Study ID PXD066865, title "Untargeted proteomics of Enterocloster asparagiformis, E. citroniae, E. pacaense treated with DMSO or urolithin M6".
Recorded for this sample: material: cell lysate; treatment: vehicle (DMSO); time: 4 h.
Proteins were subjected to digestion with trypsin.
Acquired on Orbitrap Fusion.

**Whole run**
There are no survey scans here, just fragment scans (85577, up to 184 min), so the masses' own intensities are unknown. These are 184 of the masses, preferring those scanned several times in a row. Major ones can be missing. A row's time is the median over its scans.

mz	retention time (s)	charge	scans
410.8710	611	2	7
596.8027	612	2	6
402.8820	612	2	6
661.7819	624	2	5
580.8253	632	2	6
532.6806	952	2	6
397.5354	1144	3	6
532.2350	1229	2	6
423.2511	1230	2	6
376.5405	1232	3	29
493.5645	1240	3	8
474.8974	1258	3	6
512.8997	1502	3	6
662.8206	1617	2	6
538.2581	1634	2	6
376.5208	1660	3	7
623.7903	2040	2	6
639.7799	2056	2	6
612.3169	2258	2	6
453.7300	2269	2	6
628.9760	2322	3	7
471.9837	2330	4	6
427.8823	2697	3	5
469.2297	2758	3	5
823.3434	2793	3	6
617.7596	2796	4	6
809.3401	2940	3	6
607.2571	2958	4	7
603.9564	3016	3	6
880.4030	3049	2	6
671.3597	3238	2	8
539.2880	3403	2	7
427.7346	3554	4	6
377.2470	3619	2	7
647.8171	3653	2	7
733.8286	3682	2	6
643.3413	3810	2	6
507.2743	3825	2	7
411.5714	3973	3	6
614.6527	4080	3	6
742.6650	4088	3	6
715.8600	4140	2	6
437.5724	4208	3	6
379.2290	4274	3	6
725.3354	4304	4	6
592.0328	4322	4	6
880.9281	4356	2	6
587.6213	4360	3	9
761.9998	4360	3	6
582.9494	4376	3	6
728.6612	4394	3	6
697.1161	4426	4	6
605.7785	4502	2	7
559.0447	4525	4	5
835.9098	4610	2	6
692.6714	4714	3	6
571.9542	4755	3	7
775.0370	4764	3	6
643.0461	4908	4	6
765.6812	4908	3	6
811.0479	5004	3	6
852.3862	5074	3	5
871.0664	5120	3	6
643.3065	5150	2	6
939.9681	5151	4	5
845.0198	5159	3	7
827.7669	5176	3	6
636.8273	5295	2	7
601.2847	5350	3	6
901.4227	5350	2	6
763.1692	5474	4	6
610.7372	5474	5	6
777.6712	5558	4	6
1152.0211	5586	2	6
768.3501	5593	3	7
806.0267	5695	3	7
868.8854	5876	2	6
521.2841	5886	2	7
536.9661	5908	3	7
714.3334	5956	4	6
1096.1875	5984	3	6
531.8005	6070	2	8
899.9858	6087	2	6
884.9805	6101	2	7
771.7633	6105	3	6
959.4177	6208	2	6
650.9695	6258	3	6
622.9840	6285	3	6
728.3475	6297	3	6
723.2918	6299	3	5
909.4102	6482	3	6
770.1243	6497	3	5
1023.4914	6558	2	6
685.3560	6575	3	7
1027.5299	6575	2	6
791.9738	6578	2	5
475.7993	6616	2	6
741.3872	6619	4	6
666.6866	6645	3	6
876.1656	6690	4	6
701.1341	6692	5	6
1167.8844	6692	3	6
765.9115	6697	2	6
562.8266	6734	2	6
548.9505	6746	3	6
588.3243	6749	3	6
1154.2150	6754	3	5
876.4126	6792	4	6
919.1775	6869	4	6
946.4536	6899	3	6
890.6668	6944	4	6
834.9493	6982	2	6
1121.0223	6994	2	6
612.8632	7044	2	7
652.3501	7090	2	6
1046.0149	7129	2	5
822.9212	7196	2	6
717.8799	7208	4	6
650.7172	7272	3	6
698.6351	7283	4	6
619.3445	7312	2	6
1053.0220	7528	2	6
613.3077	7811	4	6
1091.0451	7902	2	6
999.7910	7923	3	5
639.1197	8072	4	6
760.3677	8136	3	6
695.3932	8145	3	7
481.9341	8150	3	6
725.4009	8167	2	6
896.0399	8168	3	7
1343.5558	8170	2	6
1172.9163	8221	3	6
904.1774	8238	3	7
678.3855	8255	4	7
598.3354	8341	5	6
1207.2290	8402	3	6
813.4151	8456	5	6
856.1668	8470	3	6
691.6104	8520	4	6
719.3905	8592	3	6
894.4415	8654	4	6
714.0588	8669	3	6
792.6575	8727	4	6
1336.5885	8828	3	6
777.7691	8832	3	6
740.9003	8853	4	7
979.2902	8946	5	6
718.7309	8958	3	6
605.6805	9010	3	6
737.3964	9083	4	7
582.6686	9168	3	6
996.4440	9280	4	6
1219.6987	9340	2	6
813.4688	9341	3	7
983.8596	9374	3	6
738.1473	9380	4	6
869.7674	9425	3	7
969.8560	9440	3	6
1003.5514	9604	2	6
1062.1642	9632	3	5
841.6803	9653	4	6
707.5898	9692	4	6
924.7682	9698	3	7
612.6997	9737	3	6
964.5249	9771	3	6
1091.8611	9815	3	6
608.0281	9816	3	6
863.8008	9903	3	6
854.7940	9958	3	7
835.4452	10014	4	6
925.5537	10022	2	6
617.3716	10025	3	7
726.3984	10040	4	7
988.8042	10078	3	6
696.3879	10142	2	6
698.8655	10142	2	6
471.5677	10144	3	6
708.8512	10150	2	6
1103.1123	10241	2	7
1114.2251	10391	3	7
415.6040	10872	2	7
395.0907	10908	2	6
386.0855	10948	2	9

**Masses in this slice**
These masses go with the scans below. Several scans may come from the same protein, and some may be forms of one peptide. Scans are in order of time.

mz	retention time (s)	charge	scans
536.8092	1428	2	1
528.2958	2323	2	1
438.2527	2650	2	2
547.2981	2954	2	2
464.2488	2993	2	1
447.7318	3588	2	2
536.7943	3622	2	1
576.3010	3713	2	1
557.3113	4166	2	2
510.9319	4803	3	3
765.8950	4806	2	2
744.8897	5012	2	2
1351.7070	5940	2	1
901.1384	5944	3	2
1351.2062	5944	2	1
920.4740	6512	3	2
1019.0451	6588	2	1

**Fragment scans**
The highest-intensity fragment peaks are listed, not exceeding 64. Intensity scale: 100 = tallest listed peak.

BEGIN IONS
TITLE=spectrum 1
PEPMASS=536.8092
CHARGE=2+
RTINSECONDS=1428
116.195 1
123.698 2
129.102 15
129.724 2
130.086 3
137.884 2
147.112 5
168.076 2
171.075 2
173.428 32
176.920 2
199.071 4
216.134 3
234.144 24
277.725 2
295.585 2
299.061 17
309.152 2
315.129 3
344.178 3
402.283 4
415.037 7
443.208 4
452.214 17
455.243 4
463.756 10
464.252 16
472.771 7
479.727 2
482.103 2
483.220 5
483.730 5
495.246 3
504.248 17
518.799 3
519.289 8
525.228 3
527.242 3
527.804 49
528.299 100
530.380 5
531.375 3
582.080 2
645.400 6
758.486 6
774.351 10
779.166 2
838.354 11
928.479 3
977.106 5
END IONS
What each peak is:
147.112: y1+ +K
402.283: y3+ +VR
530.380: y4+ +K
645.400: y5+ +D
758.486: y6+ +I
472.771: y8++ +GE
315.129: b3+ +QGE
463.756: b8++
129.102: y1-H2O+
130.086: y1-NH3+
168.076: b2-H2O+
525.228: b5-H2O+
455.243: b8-NH3++
527.804: parent-H2O++
528.299: parent-NH3++
Ranking: {"QGEIDKVRK": "very strong, 99%"}

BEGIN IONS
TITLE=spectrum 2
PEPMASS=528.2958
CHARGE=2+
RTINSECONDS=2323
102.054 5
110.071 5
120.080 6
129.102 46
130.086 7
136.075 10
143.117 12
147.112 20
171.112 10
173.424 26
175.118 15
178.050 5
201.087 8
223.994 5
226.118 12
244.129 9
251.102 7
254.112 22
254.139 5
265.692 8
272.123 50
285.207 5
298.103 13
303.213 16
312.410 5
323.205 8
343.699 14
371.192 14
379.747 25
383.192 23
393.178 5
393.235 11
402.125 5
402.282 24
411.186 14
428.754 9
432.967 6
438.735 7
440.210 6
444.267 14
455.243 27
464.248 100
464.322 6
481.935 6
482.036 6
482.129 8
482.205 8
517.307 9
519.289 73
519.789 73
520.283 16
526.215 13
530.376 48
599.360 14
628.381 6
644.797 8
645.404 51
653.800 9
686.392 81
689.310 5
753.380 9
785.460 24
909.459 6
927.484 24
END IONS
Compared with scan 1, the neutral mass is about 17.03 Da lighter. Shared peaks include scan 1's y1+, y3+, y4+ and y5+. Shifted by that mass, divided by the ion's charge: scan 1's b3+ to 298.103, b8++ to 455.243.
What each peak is:
147.112: y1+ +K
303.213: y2+ +R
402.282: y3+ +V
530.376: y4+ +K
265.692: y4++
645.404: y5+ +D
323.205: y5++
379.747: y6++ +I
444.267: y7++ +E
298.103: b3+ +[-17.0265]-QGE
411.186: b4+ +I
526.215: b5+ +D
753.380: b7+ +KV
455.243: b8++ +R
129.102: y1-H2O+
130.086: y1-NH3+
628.381: y5-NH3+
393.178: b4-H2O+
383.192: a4+
519.289: parent-H2O++
102.054: imm E
519.789: parent-H2O++ isotope
Ranking: {"[-17.0265]-QGEIDKVRK": "very strong, 99%"}

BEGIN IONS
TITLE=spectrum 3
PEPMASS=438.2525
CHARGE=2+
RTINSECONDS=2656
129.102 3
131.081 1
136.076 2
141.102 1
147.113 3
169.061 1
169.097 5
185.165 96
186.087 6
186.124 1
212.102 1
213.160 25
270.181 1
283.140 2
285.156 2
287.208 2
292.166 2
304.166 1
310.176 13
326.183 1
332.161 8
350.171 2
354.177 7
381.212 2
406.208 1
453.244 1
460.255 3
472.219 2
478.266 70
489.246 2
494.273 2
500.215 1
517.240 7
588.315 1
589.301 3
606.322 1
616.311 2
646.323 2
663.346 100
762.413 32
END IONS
What each peak is:
147.113: y1+ +K
310.176: y2+ +Y
381.212: y3+ +A
478.266: y4+ +P
606.322: y5+ +Q
663.346: y6+ +G
762.413: y7+ +V
213.160: b2+ +IV
270.181: b3+ +G
129.102: y1-H2O+
292.166: y2-H2O+
460.255: y4-H2O+
589.301: y5-NH3+
646.323: y6-NH3+
185.165: a2+
141.102: PA-CO internal
169.097: PA internal
186.087: GQ internal
283.140: GQP internal
285.156: VGQ internal
332.161: PAY internal
354.177: GQPA internal
136.076: imm Y
Ranking: {"IVGQPAYK": "very strong, 99%"}

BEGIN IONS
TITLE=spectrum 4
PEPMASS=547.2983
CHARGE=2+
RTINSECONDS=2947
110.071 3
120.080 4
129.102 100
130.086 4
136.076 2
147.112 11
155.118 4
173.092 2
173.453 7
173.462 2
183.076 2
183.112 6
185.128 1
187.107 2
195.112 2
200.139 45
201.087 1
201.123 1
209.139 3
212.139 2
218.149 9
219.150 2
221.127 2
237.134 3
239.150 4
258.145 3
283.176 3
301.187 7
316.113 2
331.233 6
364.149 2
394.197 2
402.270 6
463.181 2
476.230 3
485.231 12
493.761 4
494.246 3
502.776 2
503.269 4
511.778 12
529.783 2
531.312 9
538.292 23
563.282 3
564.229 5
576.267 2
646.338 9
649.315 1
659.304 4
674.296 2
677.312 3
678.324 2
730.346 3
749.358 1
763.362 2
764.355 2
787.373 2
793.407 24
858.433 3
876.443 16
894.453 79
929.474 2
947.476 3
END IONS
What each peak is:
147.112: y1+ +K
218.149: y2+ +A
331.233: y3+ +L
402.270: y4+ +A
531.312: y5+ +E
646.338: y6+ +D
793.407: y7+ +F
894.453: y8+ +T
511.778: y9++ +K
200.139: b2+ +AK
301.187: b3+ +T
563.282: b5+ +FD
763.362: b7+ +EA
876.443: b8+ +L
947.476: b9+ +A
129.102: y1-H2O+
130.086: y1-NH3+
201.123: y2-NH3+
502.776: y9-H2O++
503.269: y9-NH3++
183.112: b2-NH3+
283.176: b3-H2O+
858.433: b8-H2O+
929.474: b9-H2O+
538.292: parent-H2O++
173.092: EA-CO internal
183.076: EA-H2O internal
185.128: AL internal
201.087: EA internal
316.113: DEA internal
364.149: TFD internal
463.181: FDEA internal
120.080: imm F
Ranking: {"AKTFDEALAK": "very strong, 99%"}

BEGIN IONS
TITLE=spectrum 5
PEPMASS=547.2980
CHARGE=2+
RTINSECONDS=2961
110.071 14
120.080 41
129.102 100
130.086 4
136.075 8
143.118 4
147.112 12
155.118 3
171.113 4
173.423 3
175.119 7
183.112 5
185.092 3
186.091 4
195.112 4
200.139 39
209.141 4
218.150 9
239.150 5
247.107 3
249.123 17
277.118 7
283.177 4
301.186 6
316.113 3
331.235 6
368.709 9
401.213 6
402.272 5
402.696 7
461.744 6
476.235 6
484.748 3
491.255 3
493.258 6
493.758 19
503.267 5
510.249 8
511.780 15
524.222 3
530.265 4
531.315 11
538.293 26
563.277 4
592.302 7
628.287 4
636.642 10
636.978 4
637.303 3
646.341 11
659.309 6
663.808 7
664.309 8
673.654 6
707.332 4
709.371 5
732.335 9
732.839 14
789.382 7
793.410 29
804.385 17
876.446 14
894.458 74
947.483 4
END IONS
Same precursor as scan 4 and at about the same time. Recurring here: that scan's y2+, y3+, y4+, y5+, y6+, y7+, y8+ and y9++.
What each peak is:
147.112: y1+ +K
218.150: y2+ +A
331.235: y3+ +L
402.272: y4+ +A
531.315: y5+ +E
646.341: y6+ +D
793.410: y7+ +F
894.458: y8+ +T
511.780: y9++ +K
200.139: b2+ +AK
301.186: b3+ +T
563.277: b5+ +FD
876.446: b8+ +EAL
947.483: b9+ +A
129.102: y1-H2O+
130.086: y1-NH3+
503.267: y9-NH3++
183.112: b2-NH3+
283.177: b3-H2O+
538.293: parent-H2O++
249.123: TF internal
316.113: DEA internal
120.080: imm F
Ranking: {"AKTFDEALAK": "very strong, 99%"}

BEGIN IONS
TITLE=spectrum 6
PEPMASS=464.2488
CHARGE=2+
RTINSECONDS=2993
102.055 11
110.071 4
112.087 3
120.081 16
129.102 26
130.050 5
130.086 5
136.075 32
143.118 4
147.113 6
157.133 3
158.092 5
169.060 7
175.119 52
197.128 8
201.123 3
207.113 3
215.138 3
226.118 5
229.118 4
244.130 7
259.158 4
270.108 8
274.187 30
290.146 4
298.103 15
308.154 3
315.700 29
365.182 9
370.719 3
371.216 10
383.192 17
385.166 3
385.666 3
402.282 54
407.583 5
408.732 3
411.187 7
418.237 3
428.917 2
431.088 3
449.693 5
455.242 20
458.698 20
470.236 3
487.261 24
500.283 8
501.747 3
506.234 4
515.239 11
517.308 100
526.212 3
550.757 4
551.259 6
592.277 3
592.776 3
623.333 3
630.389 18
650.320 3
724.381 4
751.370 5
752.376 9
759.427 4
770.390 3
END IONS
Compared with scan 2, the neutral mass is about 128.09 Da lighter. Recurring here: scan 2's b3+, b4+ and b5+. Moved by the same mass, divided by the ion's charge: scan 2's y2+ to 175.119 (y1+ here), y3+ to 274.187 (y2+ here), y4+ to 402.282 (y3+ here), y5+ to 517.308 (y4+ here), y5++ to 259.158 (y4++ here).
What each peak is:
175.119: y1+ +R
274.187: y2+ +V
402.282: y3+ +K
517.308: y4+ +D
259.158: y4++
630.389: y5+ +I
315.700: y5++
759.427: y6+ +E
408.732: y7++ +G
169.060: b2+ +[-17.0265]-QG
298.103: b3+ +E
411.187: b4+ +I
526.212: b5+ +D
158.092: y1-NH3+
500.283: y4-NH3+
371.216: y6-H2O++
270.108: a3+
383.192: a4+
455.242: parent-H2O++
201.123: ID-CO internal
229.118: ID internal
244.130: DK internal
102.055: imm E
112.087: imm R-NH3
Ranking: {"[-17.0265]-QGEIDKVR": "very strong, 99%"}

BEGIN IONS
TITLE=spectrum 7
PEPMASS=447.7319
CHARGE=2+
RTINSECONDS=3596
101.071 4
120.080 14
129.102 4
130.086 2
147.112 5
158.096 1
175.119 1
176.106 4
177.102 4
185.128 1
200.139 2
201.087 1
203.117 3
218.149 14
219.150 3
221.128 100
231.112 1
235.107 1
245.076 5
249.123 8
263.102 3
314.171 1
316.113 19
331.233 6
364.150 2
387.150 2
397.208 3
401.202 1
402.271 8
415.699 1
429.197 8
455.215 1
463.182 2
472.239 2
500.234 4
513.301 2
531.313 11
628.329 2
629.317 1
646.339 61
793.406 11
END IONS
Relative to scan 5, the neutral mass is about 199.13 Da lighter. The peaks in common include that scan's y1+, y2+, y3+, y4+, y5+, y6+ and y7+. Shifted by that mass: that scan's b5+ to 364.150 (b3+ here).
What each peak is:
147.112: y1+ +K
218.149: y2+ +A
331.233: y3+ +L
402.271: y4+ +A
531.313: y5+ +E
646.339: y6+ +D
793.406: y7+ +F
397.208: y7++
249.123: b2+ +TF
364.150: b3+ +D
129.102: y1-H2O+
130.086: y1-NH3+
200.139: y2-H2O+
513.301: y5-H2O+
628.329: y6-H2O+
629.317: y6-NH3+
231.112: b2-H2O+
221.128: a2+
185.128: AL internal
201.087: EA internal
235.107: FD-CO internal
245.076: DE internal
263.102: FD internal
314.171: EAL internal
316.113: DEA internal
429.197: DEAL internal
463.182: FDEA internal
120.080: imm F
219.150: y2+ isotope
Ranking: {"TFDEALAK": "very strong, 99%"}

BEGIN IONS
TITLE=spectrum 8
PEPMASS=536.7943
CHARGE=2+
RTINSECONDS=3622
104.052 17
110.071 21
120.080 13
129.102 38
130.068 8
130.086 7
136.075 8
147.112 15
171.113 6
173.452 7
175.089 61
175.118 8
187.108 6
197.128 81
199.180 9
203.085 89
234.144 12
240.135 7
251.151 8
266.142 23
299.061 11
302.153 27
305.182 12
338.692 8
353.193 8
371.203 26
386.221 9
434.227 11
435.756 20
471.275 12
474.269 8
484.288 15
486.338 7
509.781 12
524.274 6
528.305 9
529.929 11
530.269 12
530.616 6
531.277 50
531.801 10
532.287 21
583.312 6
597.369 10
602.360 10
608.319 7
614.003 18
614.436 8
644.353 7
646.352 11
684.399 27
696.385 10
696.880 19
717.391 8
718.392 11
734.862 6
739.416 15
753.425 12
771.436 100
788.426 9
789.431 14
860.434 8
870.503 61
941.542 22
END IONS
What each peak is:
147.112: y1+ +K
234.144: y2+ +S
371.203: y3+ +H
484.288: y4+ +I
597.369: y5+ +I
684.399: y6+ +S
771.436: y7+ +S
386.221: y7++
870.503: y8+ +V
435.756: y8++
941.542: y9+ +A
471.275: y9++
203.085: b2+ +MA
302.153: b3+ +V
129.102: y1-H2O+
130.086: y1-NH3+
353.193: y3-H2O+
753.425: y7-H2O+
175.089: a2+
171.113: AV internal
187.108: VS internal
251.151: IH internal
104.052: imm M
110.071: imm H
Ranking: {"MAVSSIIHSK": "very strong, 99%"}

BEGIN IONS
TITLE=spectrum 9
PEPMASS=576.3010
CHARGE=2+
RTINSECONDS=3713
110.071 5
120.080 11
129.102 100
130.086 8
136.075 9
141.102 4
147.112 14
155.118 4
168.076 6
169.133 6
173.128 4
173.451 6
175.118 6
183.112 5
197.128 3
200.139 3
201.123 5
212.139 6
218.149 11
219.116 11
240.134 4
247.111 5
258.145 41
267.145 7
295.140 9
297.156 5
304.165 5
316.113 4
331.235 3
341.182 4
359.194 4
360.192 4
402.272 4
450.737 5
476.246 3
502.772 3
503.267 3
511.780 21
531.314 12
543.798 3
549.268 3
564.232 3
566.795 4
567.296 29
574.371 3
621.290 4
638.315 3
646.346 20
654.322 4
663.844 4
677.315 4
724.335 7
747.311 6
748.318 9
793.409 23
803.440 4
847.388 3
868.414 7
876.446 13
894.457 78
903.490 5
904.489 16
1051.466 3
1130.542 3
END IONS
Compared with scan 4, the neutral mass is about 58.01 Da heavier. Shared peaks include that scan's y1+, y2+, y3+, y4+, y5+, y6+, y7+ and y8+. Shifted by that mass: that scan's b2+ to 258.145, b3+ to 359.194, b5+ to 621.290.
What each peak is:
147.112: y1+ +K
218.149: y2+ +A
331.235: y3+ +L
402.272: y4+ +A
531.314: y5+ +E
646.346: y6+ +D
793.409: y7+ +F
894.457: y8+ +T
258.145: b2+ +AK[+58.0055]
359.194: b3+ +T
621.290: b5+ +FD
129.102: y1-H2O+
130.086: y1-NH3+
200.139: y2-H2O+
201.123: y2-NH3+
876.446: y8-H2O+
240.134: b2-H2O+
341.182: b3-H2O+
567.296: parent-H2O++
316.113: DEA internal
120.080: imm F
Ranking: {"AK[+58.0055]TFDEALAK": "weak, 55%", "another sequence or form": "weak, 45%"}

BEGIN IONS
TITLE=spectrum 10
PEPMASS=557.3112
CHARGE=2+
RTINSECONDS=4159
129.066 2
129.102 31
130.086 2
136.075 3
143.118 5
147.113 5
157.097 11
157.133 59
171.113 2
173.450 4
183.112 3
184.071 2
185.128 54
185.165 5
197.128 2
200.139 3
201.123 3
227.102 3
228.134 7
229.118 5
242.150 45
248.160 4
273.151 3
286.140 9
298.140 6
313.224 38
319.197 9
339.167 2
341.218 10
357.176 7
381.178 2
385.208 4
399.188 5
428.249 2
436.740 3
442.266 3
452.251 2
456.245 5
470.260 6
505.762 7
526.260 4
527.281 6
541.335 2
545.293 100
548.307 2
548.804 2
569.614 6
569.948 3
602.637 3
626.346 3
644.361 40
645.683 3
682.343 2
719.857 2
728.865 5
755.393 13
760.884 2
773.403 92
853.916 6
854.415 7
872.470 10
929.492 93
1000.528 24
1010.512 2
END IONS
What each peak is:
147.113: y1+ +K
248.160: y2+ +T
319.197: y3+ +A
545.293: y5+ +PE
273.151: y5++
644.361: y6+ +V
773.403: y7+ +E
872.470: y8+ +V
436.740: y8++
929.492: y9+ +G
1000.528: y10+ +A
185.128: b2+ +LA
242.150: b3+ +G
341.218: b4+ +V
470.260: b5+ +E
129.102: y1-H2O+
130.086: y1-NH3+
527.281: y5-H2O+
626.346: y6-H2O+
755.393: y7-H2O+
456.245: y9-H2O++
452.251: b5-H2O+
157.133: a2+
313.224: a4+
442.266: a5+
548.307: parent-H2O++
129.066: AG internal
157.097: GV internal
197.128: VP internal
201.123: VE-CO internal
227.102: PE internal
228.134: AGV internal
229.118: VE internal
286.140: GVE internal
298.140: PEA internal
357.176: AGVE internal
385.208: GVEV internal
399.188: PEAT internal
548.804: parent-H2O++ isotope
Ranking: {"LAGVEVPEATK": "very strong, 99%"}

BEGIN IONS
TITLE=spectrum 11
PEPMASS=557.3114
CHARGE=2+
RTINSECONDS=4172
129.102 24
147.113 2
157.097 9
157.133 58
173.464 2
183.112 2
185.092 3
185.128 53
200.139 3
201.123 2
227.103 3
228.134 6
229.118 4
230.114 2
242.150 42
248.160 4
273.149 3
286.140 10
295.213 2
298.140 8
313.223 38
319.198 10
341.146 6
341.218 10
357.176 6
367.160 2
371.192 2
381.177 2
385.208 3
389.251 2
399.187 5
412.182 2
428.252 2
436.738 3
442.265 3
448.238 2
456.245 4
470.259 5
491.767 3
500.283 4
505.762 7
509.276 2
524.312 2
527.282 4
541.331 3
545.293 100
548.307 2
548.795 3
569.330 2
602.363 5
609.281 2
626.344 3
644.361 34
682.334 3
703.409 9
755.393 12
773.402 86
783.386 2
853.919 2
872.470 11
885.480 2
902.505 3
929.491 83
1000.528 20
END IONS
Same precursor as scan 10 and at about the same time. The peaks in common include scan 10's y5+, y5++, y6+, y7+, y8+, y8++, y9+ and y10+.
What each peak is:
147.113: y1+ +K
248.160: y2+ +T
319.198: y3+ +A
448.238: y4+ +E
545.293: y5+ +P
273.149: y5++
644.361: y6+ +V
773.402: y7+ +E
872.470: y8+ +V
436.738: y8++
929.491: y9+ +G
1000.528: y10+ +A
185.128: b2+ +LA
242.150: b3+ +G
341.218: b4+ +V
470.259: b5+ +E
569.330: b6+ +V
129.102: y1-H2O+
527.282: y5-H2O+
626.344: y6-H2O+
755.393: y7-H2O+
456.245: y9-H2O++
491.767: y10-H2O++
157.133: a2+
313.223: a4+
442.265: a5+
541.331: a6+
548.307: parent-H2O++
548.795: parent-NH3++
157.097: GV internal
201.123: VE-CO internal
227.103: PE internal
228.134: AGV internal
229.118: VE internal
286.140: GVE internal
298.140: PEA internal
357.176: AGVE internal
385.208: GVEV internal
399.187: PEAT internal
Ranking: {"LAGVEVPEATK": "very strong, 99%"}

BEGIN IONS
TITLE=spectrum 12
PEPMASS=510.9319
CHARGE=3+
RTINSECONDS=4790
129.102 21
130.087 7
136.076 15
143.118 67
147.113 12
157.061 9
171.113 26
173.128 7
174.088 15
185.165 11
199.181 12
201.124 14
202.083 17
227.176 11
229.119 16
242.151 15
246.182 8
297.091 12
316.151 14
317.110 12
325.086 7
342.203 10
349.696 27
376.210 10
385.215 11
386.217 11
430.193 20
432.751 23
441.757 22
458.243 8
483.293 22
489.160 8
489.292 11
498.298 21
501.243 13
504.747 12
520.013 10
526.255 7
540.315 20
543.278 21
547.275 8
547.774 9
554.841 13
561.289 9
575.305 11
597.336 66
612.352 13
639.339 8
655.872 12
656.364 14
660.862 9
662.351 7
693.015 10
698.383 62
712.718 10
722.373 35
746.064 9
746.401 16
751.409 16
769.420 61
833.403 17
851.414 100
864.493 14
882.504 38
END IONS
What each peak is: -
Ranking: no confident match

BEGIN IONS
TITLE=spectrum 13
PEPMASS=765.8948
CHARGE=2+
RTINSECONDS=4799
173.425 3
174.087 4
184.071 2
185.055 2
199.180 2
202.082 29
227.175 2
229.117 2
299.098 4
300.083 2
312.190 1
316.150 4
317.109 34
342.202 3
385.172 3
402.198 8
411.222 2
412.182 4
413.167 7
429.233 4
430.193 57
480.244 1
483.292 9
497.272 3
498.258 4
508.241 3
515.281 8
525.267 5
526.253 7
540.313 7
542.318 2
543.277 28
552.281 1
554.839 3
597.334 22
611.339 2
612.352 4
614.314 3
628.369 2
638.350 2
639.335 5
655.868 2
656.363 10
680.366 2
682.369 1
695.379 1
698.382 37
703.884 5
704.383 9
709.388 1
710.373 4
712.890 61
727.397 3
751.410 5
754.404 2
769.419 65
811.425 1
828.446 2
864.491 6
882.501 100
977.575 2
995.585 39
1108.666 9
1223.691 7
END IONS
What each peak is: -
Ranking: unknown

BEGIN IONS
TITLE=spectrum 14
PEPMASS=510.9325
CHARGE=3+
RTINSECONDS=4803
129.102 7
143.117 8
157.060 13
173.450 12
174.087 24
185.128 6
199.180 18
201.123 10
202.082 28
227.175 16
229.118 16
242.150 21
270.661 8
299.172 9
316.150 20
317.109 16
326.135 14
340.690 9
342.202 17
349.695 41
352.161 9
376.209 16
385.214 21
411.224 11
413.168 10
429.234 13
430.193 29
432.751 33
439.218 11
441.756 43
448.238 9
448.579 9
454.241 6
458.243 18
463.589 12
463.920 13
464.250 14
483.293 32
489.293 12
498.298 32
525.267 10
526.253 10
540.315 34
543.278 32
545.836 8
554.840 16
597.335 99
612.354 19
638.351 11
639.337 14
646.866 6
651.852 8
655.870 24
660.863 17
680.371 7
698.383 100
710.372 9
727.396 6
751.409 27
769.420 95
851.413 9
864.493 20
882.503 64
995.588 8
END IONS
What each peak is: -
Ranking: no confident match

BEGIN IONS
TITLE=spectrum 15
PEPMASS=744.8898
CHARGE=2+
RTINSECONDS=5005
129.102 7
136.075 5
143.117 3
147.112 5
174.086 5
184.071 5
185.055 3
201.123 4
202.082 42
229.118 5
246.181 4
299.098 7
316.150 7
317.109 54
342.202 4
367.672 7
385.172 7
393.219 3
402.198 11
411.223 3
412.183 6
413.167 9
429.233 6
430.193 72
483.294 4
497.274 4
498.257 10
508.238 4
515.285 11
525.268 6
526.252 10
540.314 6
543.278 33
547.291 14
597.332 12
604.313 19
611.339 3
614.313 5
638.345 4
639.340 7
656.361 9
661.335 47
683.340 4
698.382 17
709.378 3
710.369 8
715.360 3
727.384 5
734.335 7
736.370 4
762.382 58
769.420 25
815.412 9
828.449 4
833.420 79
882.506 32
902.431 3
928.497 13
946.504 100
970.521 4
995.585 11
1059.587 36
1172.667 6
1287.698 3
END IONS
What each peak is:
147.112: y1+ +K
246.181: y2+ +V
393.219: y3+ +M[+15.9949]
547.291: y5+ +PG
604.313: y6+ +G
661.335: y7+ +G
762.382: y8+ +T
833.420: y9+ +A
946.504: y10+ +L
1059.587: y11+ +I
1172.667: y12+ +L
1287.698: y13+ +D
202.082: b2+ +NS
317.109: b3+ +D
430.193: b4+ +L
543.278: b5+ +I
656.361: b6+ +L
828.449: b8+ +AT
129.102: y1-H2O+
483.294: y5-CH4SO+
540.314: y6-CH4SO+
597.332: y7-CH4SO+
698.382: y8-CH4SO+
769.420: y9-CH4SO+
815.412: y9-H2O+
882.506: y10-CH4SO+
928.497: y10-H2O+
995.585: y11-CH4SO+
184.071: b2-H2O+
185.055: b2-NH3+
299.098: b3-H2O+
412.183: b4-H2O+
413.167: b4-NH3+
525.268: b5-H2O+
526.252: b5-NH3+
638.345: b6-H2O+
639.340: b6-NH3+
710.369: b7-NH3+
174.086: a2+
402.198: a4+
515.285: a5+
736.370: parent-NH3++
201.123: DL-CO internal
229.118: DL internal
316.150: SDL internal
342.202: DLI internal
429.233: SDLI internal
Ranking: {"NSDLILATGGPGM[+15.9949]VK": "very strong, 99%"}

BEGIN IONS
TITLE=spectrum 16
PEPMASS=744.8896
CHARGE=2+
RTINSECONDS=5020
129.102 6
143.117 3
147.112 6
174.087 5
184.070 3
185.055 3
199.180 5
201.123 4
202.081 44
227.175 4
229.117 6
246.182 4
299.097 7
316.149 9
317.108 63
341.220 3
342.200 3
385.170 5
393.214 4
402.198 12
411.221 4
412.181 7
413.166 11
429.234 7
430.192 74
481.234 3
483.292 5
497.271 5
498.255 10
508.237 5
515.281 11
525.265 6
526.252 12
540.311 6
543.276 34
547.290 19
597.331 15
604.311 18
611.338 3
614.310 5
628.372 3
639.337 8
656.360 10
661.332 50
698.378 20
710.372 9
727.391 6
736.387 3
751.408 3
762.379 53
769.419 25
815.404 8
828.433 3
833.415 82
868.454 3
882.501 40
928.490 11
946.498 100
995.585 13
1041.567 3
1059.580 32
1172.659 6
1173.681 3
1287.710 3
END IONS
Same precursor as scan 15 and at about the same time. The peaks in common include scan 15's y5+, y6+, y7+, y8+, y9+, y10+, y11+ and y12+.
What each peak is:
147.112: y1+ +K
246.182: y2+ +V
393.214: y3+ +M[+15.9949]
547.290: y5+ +PG
604.311: y6+ +G
661.332: y7+ +G
762.379: y8+ +T
833.415: y9+ +A
946.498: y10+ +L
1059.580: y11+ +I
1172.659: y12+ +L
202.081: b2+ +NS
317.108: b3+ +D
430.192: b4+ +L
543.276: b5+ +I
656.360: b6+ +L
727.391: b7+ +A
129.102: y1-H2O+
483.292: y5-CH4SO+
540.311: y6-CH4SO+
597.331: y7-CH4SO+
698.378: y8-CH4SO+
769.419: y9-CH4SO+
815.404: y9-H2O+
882.501: y10-CH4SO+
928.490: y10-H2O+
995.585: y11-CH4SO+
1041.567: y11-H2O+
184.070: b2-H2O+
185.055: b2-NH3+
299.097: b3-H2O+
412.181: b4-H2O+
413.166: b4-NH3+
525.265: b5-H2O+
526.252: b5-NH3+
639.337: b6-NH3+
710.372: b7-NH3+
174.087: a2+
402.198: a4+
515.281: a5+
199.180: LI-CO internal
201.123: DL-CO internal
227.175: LI internal
229.117: DL internal
316.149: SDL internal
342.200: DLI internal
429.234: SDLI internal
Ranking: {"NSDLILATGGPGM[+15.9949]VK": "very strong, 99%"}

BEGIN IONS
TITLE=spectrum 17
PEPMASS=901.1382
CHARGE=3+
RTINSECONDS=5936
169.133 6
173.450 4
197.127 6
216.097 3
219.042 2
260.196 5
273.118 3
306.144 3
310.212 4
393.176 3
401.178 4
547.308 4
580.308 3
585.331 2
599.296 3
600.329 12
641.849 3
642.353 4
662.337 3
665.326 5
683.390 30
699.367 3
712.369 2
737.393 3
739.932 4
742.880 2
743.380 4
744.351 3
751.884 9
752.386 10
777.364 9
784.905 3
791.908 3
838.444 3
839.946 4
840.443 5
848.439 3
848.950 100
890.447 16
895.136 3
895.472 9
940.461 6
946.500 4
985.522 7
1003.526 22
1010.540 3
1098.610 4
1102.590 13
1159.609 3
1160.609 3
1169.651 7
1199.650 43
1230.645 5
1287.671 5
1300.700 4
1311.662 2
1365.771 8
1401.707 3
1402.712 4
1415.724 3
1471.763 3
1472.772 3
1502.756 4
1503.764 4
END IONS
What each peak is:
260.196: y2+ +IK
547.308: y5+ +TAD
662.337: y6+ +D
777.364: y7+ +D
890.447: y8+ +I
1199.650: y11+ +PVI
600.329: y11++
1300.700: y12+ +T
1471.763: y14+ +GN
306.144: b3+ +AAY
393.176: b4+ +S
665.326: b7+ +SGK
946.500: b10+ +PAL
1003.526: b11+ +G
1102.590: b12+ +V
1159.609: b13+ +G
580.308: b13++
1230.645: b14+ +A
1287.671: b15+ +G
1401.707: b16+ +N
1502.756: b17+ +T
751.884: b17++
641.849: y12-H2O++
699.367: y13-NH3++
1010.540: y21-NH3++
742.880: b17-H2O++
895.136: parent-H2O+++
895.472: parent-NH3+++
169.133: PV-CO internal
197.127: PV internal
216.097: NT internal
273.118: GNT internal
310.212: PVI internal
642.353: y12-H2O++ isotope
743.380: b17-H2O++ isotope
752.386: b17++ isotope
1160.609: b13+ isotope
1402.712: b16+ isotope
1472.772: y14+ isotope
1503.764: b17+ isotope
Ranking: {"AAYSSGKPALGVGAGNTPVIIDDTADIK": "very strong, 99%"}

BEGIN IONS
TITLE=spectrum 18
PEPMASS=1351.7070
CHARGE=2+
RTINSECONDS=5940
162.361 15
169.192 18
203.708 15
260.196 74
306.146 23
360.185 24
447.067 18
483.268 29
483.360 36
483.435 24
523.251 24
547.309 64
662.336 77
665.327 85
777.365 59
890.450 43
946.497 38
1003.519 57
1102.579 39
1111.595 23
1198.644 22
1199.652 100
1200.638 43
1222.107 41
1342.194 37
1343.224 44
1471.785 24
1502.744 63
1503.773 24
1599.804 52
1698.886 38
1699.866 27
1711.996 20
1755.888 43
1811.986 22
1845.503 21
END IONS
What each peak is:
260.196: y2+ +IK
547.309: y5+ +TAD
662.336: y6+ +D
777.365: y7+ +D
890.450: y8+ +I
1199.652: y11+ +PVI
1471.785: y14+ +GNT
1755.888: y18+
1111.595: y23++
1198.644: y25++ +SS
306.146: b3+ +AAY
665.327: b7+
946.497: b10+ +PAL
1003.519: b11+ +G
1102.579: b12+ +V
1502.744: b17+
1599.804: b18+ +P
1698.886: b19+ +V
1811.986: b20+ +I
1342.194: parent-H2O++
360.185: SSGK internal
Ranking: {"AAYSSGKPALGVGAGNTPVIIDDTADIK isolated at M+1": "very strong, 99%"}

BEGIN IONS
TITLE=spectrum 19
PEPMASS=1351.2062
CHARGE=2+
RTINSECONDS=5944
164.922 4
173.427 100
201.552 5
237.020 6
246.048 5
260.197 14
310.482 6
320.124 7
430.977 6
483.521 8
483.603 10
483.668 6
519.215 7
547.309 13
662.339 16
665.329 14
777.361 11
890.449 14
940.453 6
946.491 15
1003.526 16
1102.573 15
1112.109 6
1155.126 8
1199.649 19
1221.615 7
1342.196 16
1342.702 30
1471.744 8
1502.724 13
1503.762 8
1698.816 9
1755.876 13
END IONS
The same neutral mass as scan 17, at another charge and at about the same time. The peaks in common include that scan's b12+, y2+, y5+, y6+, y7+, y8+, y11+ and y14+.
What each peak is:
260.197: y2+ +IK
547.309: y5+ +TAD
662.339: y6+ +D
777.361: y7+ +D
890.449: y8+ +I
1199.649: y11+ +PVI
1471.744: y14+ +GNT
1155.126: y24++
665.329: b7+
946.491: b10+ +PAL
1003.526: b11+ +G
1102.573: b12+ +V
1221.615: b26++
519.215: b6-H2O+
1342.196: parent-H2O++
1342.702: parent-NH3++
Ranking: {"AAYSSGKPALGVGAGNTPVIIDDTADIK": "strong, 90%"}

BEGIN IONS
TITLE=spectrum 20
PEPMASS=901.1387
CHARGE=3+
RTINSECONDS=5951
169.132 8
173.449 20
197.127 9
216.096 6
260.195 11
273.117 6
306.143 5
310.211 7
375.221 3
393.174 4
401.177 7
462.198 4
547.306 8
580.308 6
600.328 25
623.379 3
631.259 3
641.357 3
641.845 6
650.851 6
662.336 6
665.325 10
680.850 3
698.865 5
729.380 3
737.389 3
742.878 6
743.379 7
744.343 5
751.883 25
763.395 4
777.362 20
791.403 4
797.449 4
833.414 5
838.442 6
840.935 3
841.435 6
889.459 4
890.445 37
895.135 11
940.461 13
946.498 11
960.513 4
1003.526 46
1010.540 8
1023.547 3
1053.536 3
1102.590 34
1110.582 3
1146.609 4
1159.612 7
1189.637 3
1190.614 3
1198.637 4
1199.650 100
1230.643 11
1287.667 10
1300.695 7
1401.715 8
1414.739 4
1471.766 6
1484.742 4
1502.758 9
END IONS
Same precursor as scan 17 and at about the same time. The peaks in common include scan 17's y5+, y6+, y7+, y8+, y11+, y11++, y12+ and y14+.
What each peak is:
260.195: y2+ +IK
375.221: y3+ +D
547.306: y5+ +TA
662.336: y6+ +D
777.362: y7+ +D
890.445: y8+ +I
1199.650: y11+ +PVI
600.328: y11++
1300.695: y12+ +T
650.851: y12++
1414.739: y13+ +N
1471.766: y14+ +G
1198.637: y25++
306.143: b3+ +AAY
393.174: b4+ +S
665.325: b7+ +SGK
833.414: b9+ +PA
946.498: b10+ +L
1003.526: b11+ +G
1102.590: b12+ +V
1159.612: b13+ +G
580.308: b13++
1230.643: b14+ +A
1287.667: b15+ +G
1401.715: b16+ +N
1502.758: b17+ +T
751.883: b17++
641.845: y12-H2O++
698.865: y13-H2O++
763.395: y15-NH3++
1010.540: y21-NH3++
1146.609: y24-NH3++
1189.637: y25-H2O++
462.198: b5-H2O+
1484.742: b17-H2O+
742.878: b17-H2O++
791.403: b18-H2O++
840.935: b19-H2O++
841.435: b19-NH3++
895.135: parent-H2O+++
169.132: PV-CO internal
197.127: PV internal
216.096: NT internal
273.117: GNT internal
310.211: PVI internal
743.379: b17-H2O++ isotope
Ranking: {"AAYSSGKPALGVGAGNTPVIIDDTADIK": "very strong, 99%"}

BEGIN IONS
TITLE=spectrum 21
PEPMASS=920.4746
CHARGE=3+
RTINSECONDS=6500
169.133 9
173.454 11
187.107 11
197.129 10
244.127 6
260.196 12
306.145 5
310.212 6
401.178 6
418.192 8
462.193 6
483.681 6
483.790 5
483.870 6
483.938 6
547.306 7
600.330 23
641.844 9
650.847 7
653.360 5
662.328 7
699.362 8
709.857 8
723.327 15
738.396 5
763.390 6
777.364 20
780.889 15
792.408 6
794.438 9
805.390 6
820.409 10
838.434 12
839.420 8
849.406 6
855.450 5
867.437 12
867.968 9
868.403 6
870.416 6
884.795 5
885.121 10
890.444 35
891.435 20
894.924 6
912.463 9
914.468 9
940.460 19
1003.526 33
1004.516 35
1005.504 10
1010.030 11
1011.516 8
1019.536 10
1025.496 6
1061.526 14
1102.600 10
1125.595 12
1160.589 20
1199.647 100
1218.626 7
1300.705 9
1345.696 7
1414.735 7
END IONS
Compared with scan 19, this peptide measures about 58.00 Da heavier. The peaks in common include that scan's y2+, y5+, y6+, y7+, y8+ and y11+. Moved by the same mass: scan 19's b7+ to 723.327, b10+ to 1004.516, b11+ to 1061.526, b12+ to 1160.589.
What each peak is:
260.196: y2+ +IK
547.306: y5+ +TAD
662.328: y6+ +D
777.364: y7+ +D
890.444: y8+ +I
1003.526: y9+ +I
1102.600: y10+ +V
1199.647: y11+ +P
600.330: y11++
1300.705: y12+ +T
650.847: y12++
1414.735: y13+ +N
306.145: b3+ +AAY
723.327: b7+
891.435: b9+ +PA
1004.516: b10+ +L
1061.526: b11+ +G
1160.589: b12+ +V
1345.696: b15+ +GAG
780.889: b17++ +NT
641.844: y12-H2O++
699.362: y13-NH3++
763.390: y15-NH3++
1010.030: y21-H2O++
1218.626: y25-H2O++
462.193: b5-H2O+
820.409: b18-H2O++
914.468: parent-H2O+++
169.133: PV-CO internal
197.129: PV internal
244.127: GK[+58.0055] internal
310.212: PVI internal
418.192: SSGK[+58.0055] internal
Ranking: {"AAYSSGK[+58.0055]PALGVGAGNTPVIIDDTADIK": "moderate, 70%", "another sequence or form": "very weak, 30%"}

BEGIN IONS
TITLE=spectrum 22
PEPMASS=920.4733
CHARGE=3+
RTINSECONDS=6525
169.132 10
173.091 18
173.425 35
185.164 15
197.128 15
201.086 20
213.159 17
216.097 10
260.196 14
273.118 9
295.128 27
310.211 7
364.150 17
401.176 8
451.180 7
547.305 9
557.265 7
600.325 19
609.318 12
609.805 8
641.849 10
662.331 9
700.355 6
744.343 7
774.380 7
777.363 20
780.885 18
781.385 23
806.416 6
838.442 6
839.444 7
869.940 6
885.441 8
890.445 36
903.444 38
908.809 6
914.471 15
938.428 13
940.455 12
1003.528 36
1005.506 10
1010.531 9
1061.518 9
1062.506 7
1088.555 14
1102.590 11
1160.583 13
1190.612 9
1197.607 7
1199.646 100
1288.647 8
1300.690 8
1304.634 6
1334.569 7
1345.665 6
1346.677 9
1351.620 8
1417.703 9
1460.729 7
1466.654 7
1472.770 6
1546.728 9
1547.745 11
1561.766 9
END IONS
What each peak is: -
Ranking: no confident match

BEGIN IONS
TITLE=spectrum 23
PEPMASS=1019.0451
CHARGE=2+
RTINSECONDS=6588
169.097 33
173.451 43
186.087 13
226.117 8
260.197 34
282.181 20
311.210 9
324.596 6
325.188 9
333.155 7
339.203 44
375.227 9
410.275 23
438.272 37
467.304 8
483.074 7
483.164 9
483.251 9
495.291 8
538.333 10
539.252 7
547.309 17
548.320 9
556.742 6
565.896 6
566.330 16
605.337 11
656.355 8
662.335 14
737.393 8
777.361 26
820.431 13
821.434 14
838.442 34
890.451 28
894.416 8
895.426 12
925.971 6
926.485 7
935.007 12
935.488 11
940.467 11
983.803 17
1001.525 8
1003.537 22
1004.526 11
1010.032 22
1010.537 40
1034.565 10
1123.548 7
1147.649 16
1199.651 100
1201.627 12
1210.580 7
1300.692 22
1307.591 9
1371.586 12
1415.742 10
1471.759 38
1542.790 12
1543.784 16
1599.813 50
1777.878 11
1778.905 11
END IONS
Relative to scan 17, the neutral mass is about 664.32 Da lighter. Recurring here: that scan's y2+, y5+, y6+, y7+, y8+, y11+, y12+ and y14+. Moved by the same mass: scan 17's b10+ to 282.181 (b3+ here), b11+ to 339.203 (b4+ here), b12+ to 438.272 (b5+ here), b13+ to 495.291 (b6+ here), b14+ to 566.330 (b7+ here).
What each peak is:
260.197: y2+ +IK
375.227: y3+ +D
547.309: y5+ +TA
662.335: y6+ +D
777.361: y7+ +D
890.451: y8+ +I
1003.537: y9+ +I
1199.651: y11+ +PV
1300.692: y12+ +T
1471.759: y14+ +GN
1542.790: y15+ +A
1599.813: y16+ +G
935.007: y19++ +LGV
169.097: b2+ +PA
282.181: b3+ +L
339.203: b4+ +G
438.272: b5+ +V
495.291: b6+ +G
566.330: b7+ +A
737.393: b9+ +GN
838.442: b10+ +T
935.488: b11+ +P
1034.565: b12+ +V
1147.649: b13+ +I
1777.878: b19+
926.485: y19-NH3++
548.320: b7-H2O+
605.337: b8-H2O+
820.431: b10-H2O+
311.210: a4+
410.275: a5+
538.333: a7+
1010.032: parent-H2O++
1010.537: parent-NH3++
186.087: GAG internal
1543.784: y15+ isotope
Ranking: {"PALGVGAGNTPVIIDDTADIK": "very strong, 99%"}

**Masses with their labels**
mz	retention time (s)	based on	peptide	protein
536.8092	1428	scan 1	QGEIDKVRK	Aldehyde-alcohol dehydrogenase (C0CTK7)
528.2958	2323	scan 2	[-17.0265]-QGEIDKVRK	Aldehyde-alcohol dehydrogenase (C0CTK7)
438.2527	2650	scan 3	IVGQPAYK	Aldehyde-alcohol dehydrogenase (C0CTK7)
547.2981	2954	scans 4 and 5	AKTFDEALAK	Aldehyde-alcohol dehydrogenase (C0CTK7)
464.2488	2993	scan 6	[-17.0265]-QGEIDKVR	Aldehyde-alcohol dehydrogenase (C0CTK7)
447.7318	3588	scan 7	TFDEALAK	Aldehyde-alcohol dehydrogenase (C0CTK7)
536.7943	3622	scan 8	MAVSSIIHSK	Aldehyde-alcohol dehydrogenase (C0CTK7)
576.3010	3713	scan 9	AK[+58.0055]TFDEALAK (uncertain)	Aldehyde-alcohol dehydrogenase (C0CTK7), if the peptide is right
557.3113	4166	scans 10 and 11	LAGVEVPEATK	Aldehyde-alcohol dehydrogenase (C0CTK7)
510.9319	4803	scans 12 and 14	no label	-
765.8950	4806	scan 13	no label	-
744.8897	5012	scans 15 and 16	NSDLILATGGPGM[+15.9949]VK	Aldehyde-alcohol dehydrogenase (C0CTK7)
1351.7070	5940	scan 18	AAYSSGKPALGVGAGNTPVIIDDTADIK isolated at M+1	Aldehyde-alcohol dehydrogenase (C0CTK7)
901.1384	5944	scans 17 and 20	AAYSSGKPALGVGAGNTPVIIDDTADIK	Aldehyde-alcohol dehydrogenase (C0CTK7)
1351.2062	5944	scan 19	AAYSSGKPALGVGAGNTPVIIDDTADIK	Aldehyde-alcohol dehydrogenase (C0CTK7)
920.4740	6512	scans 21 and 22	AAYSSGK[+58.0055]PALGVGAGNTPVIIDDTADIK (uncertain)	Aldehyde-alcohol dehydrogenase (C0CTK7), if the peptide is right
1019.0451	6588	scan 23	PALGVGAGNTPVIIDDTADIK	Aldehyde-alcohol dehydrogenase (C0CTK7)

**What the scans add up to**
- Scans 1, 2, 3, 4, 5, 6, 7, 8, 10, 11, 15, 16, 17, 18, 19, 20 and 23: 10 peptides of Aldehyde-alcohol dehydrogenase (CLOSTASPAR_00305, C0CTK7, [Clostridium] asparagiforme). These scans cover residues 199-251, 289-297, 309-316, 320-330 and 359-368 of its 875 residues. Scans 9 and 21 may belong here too.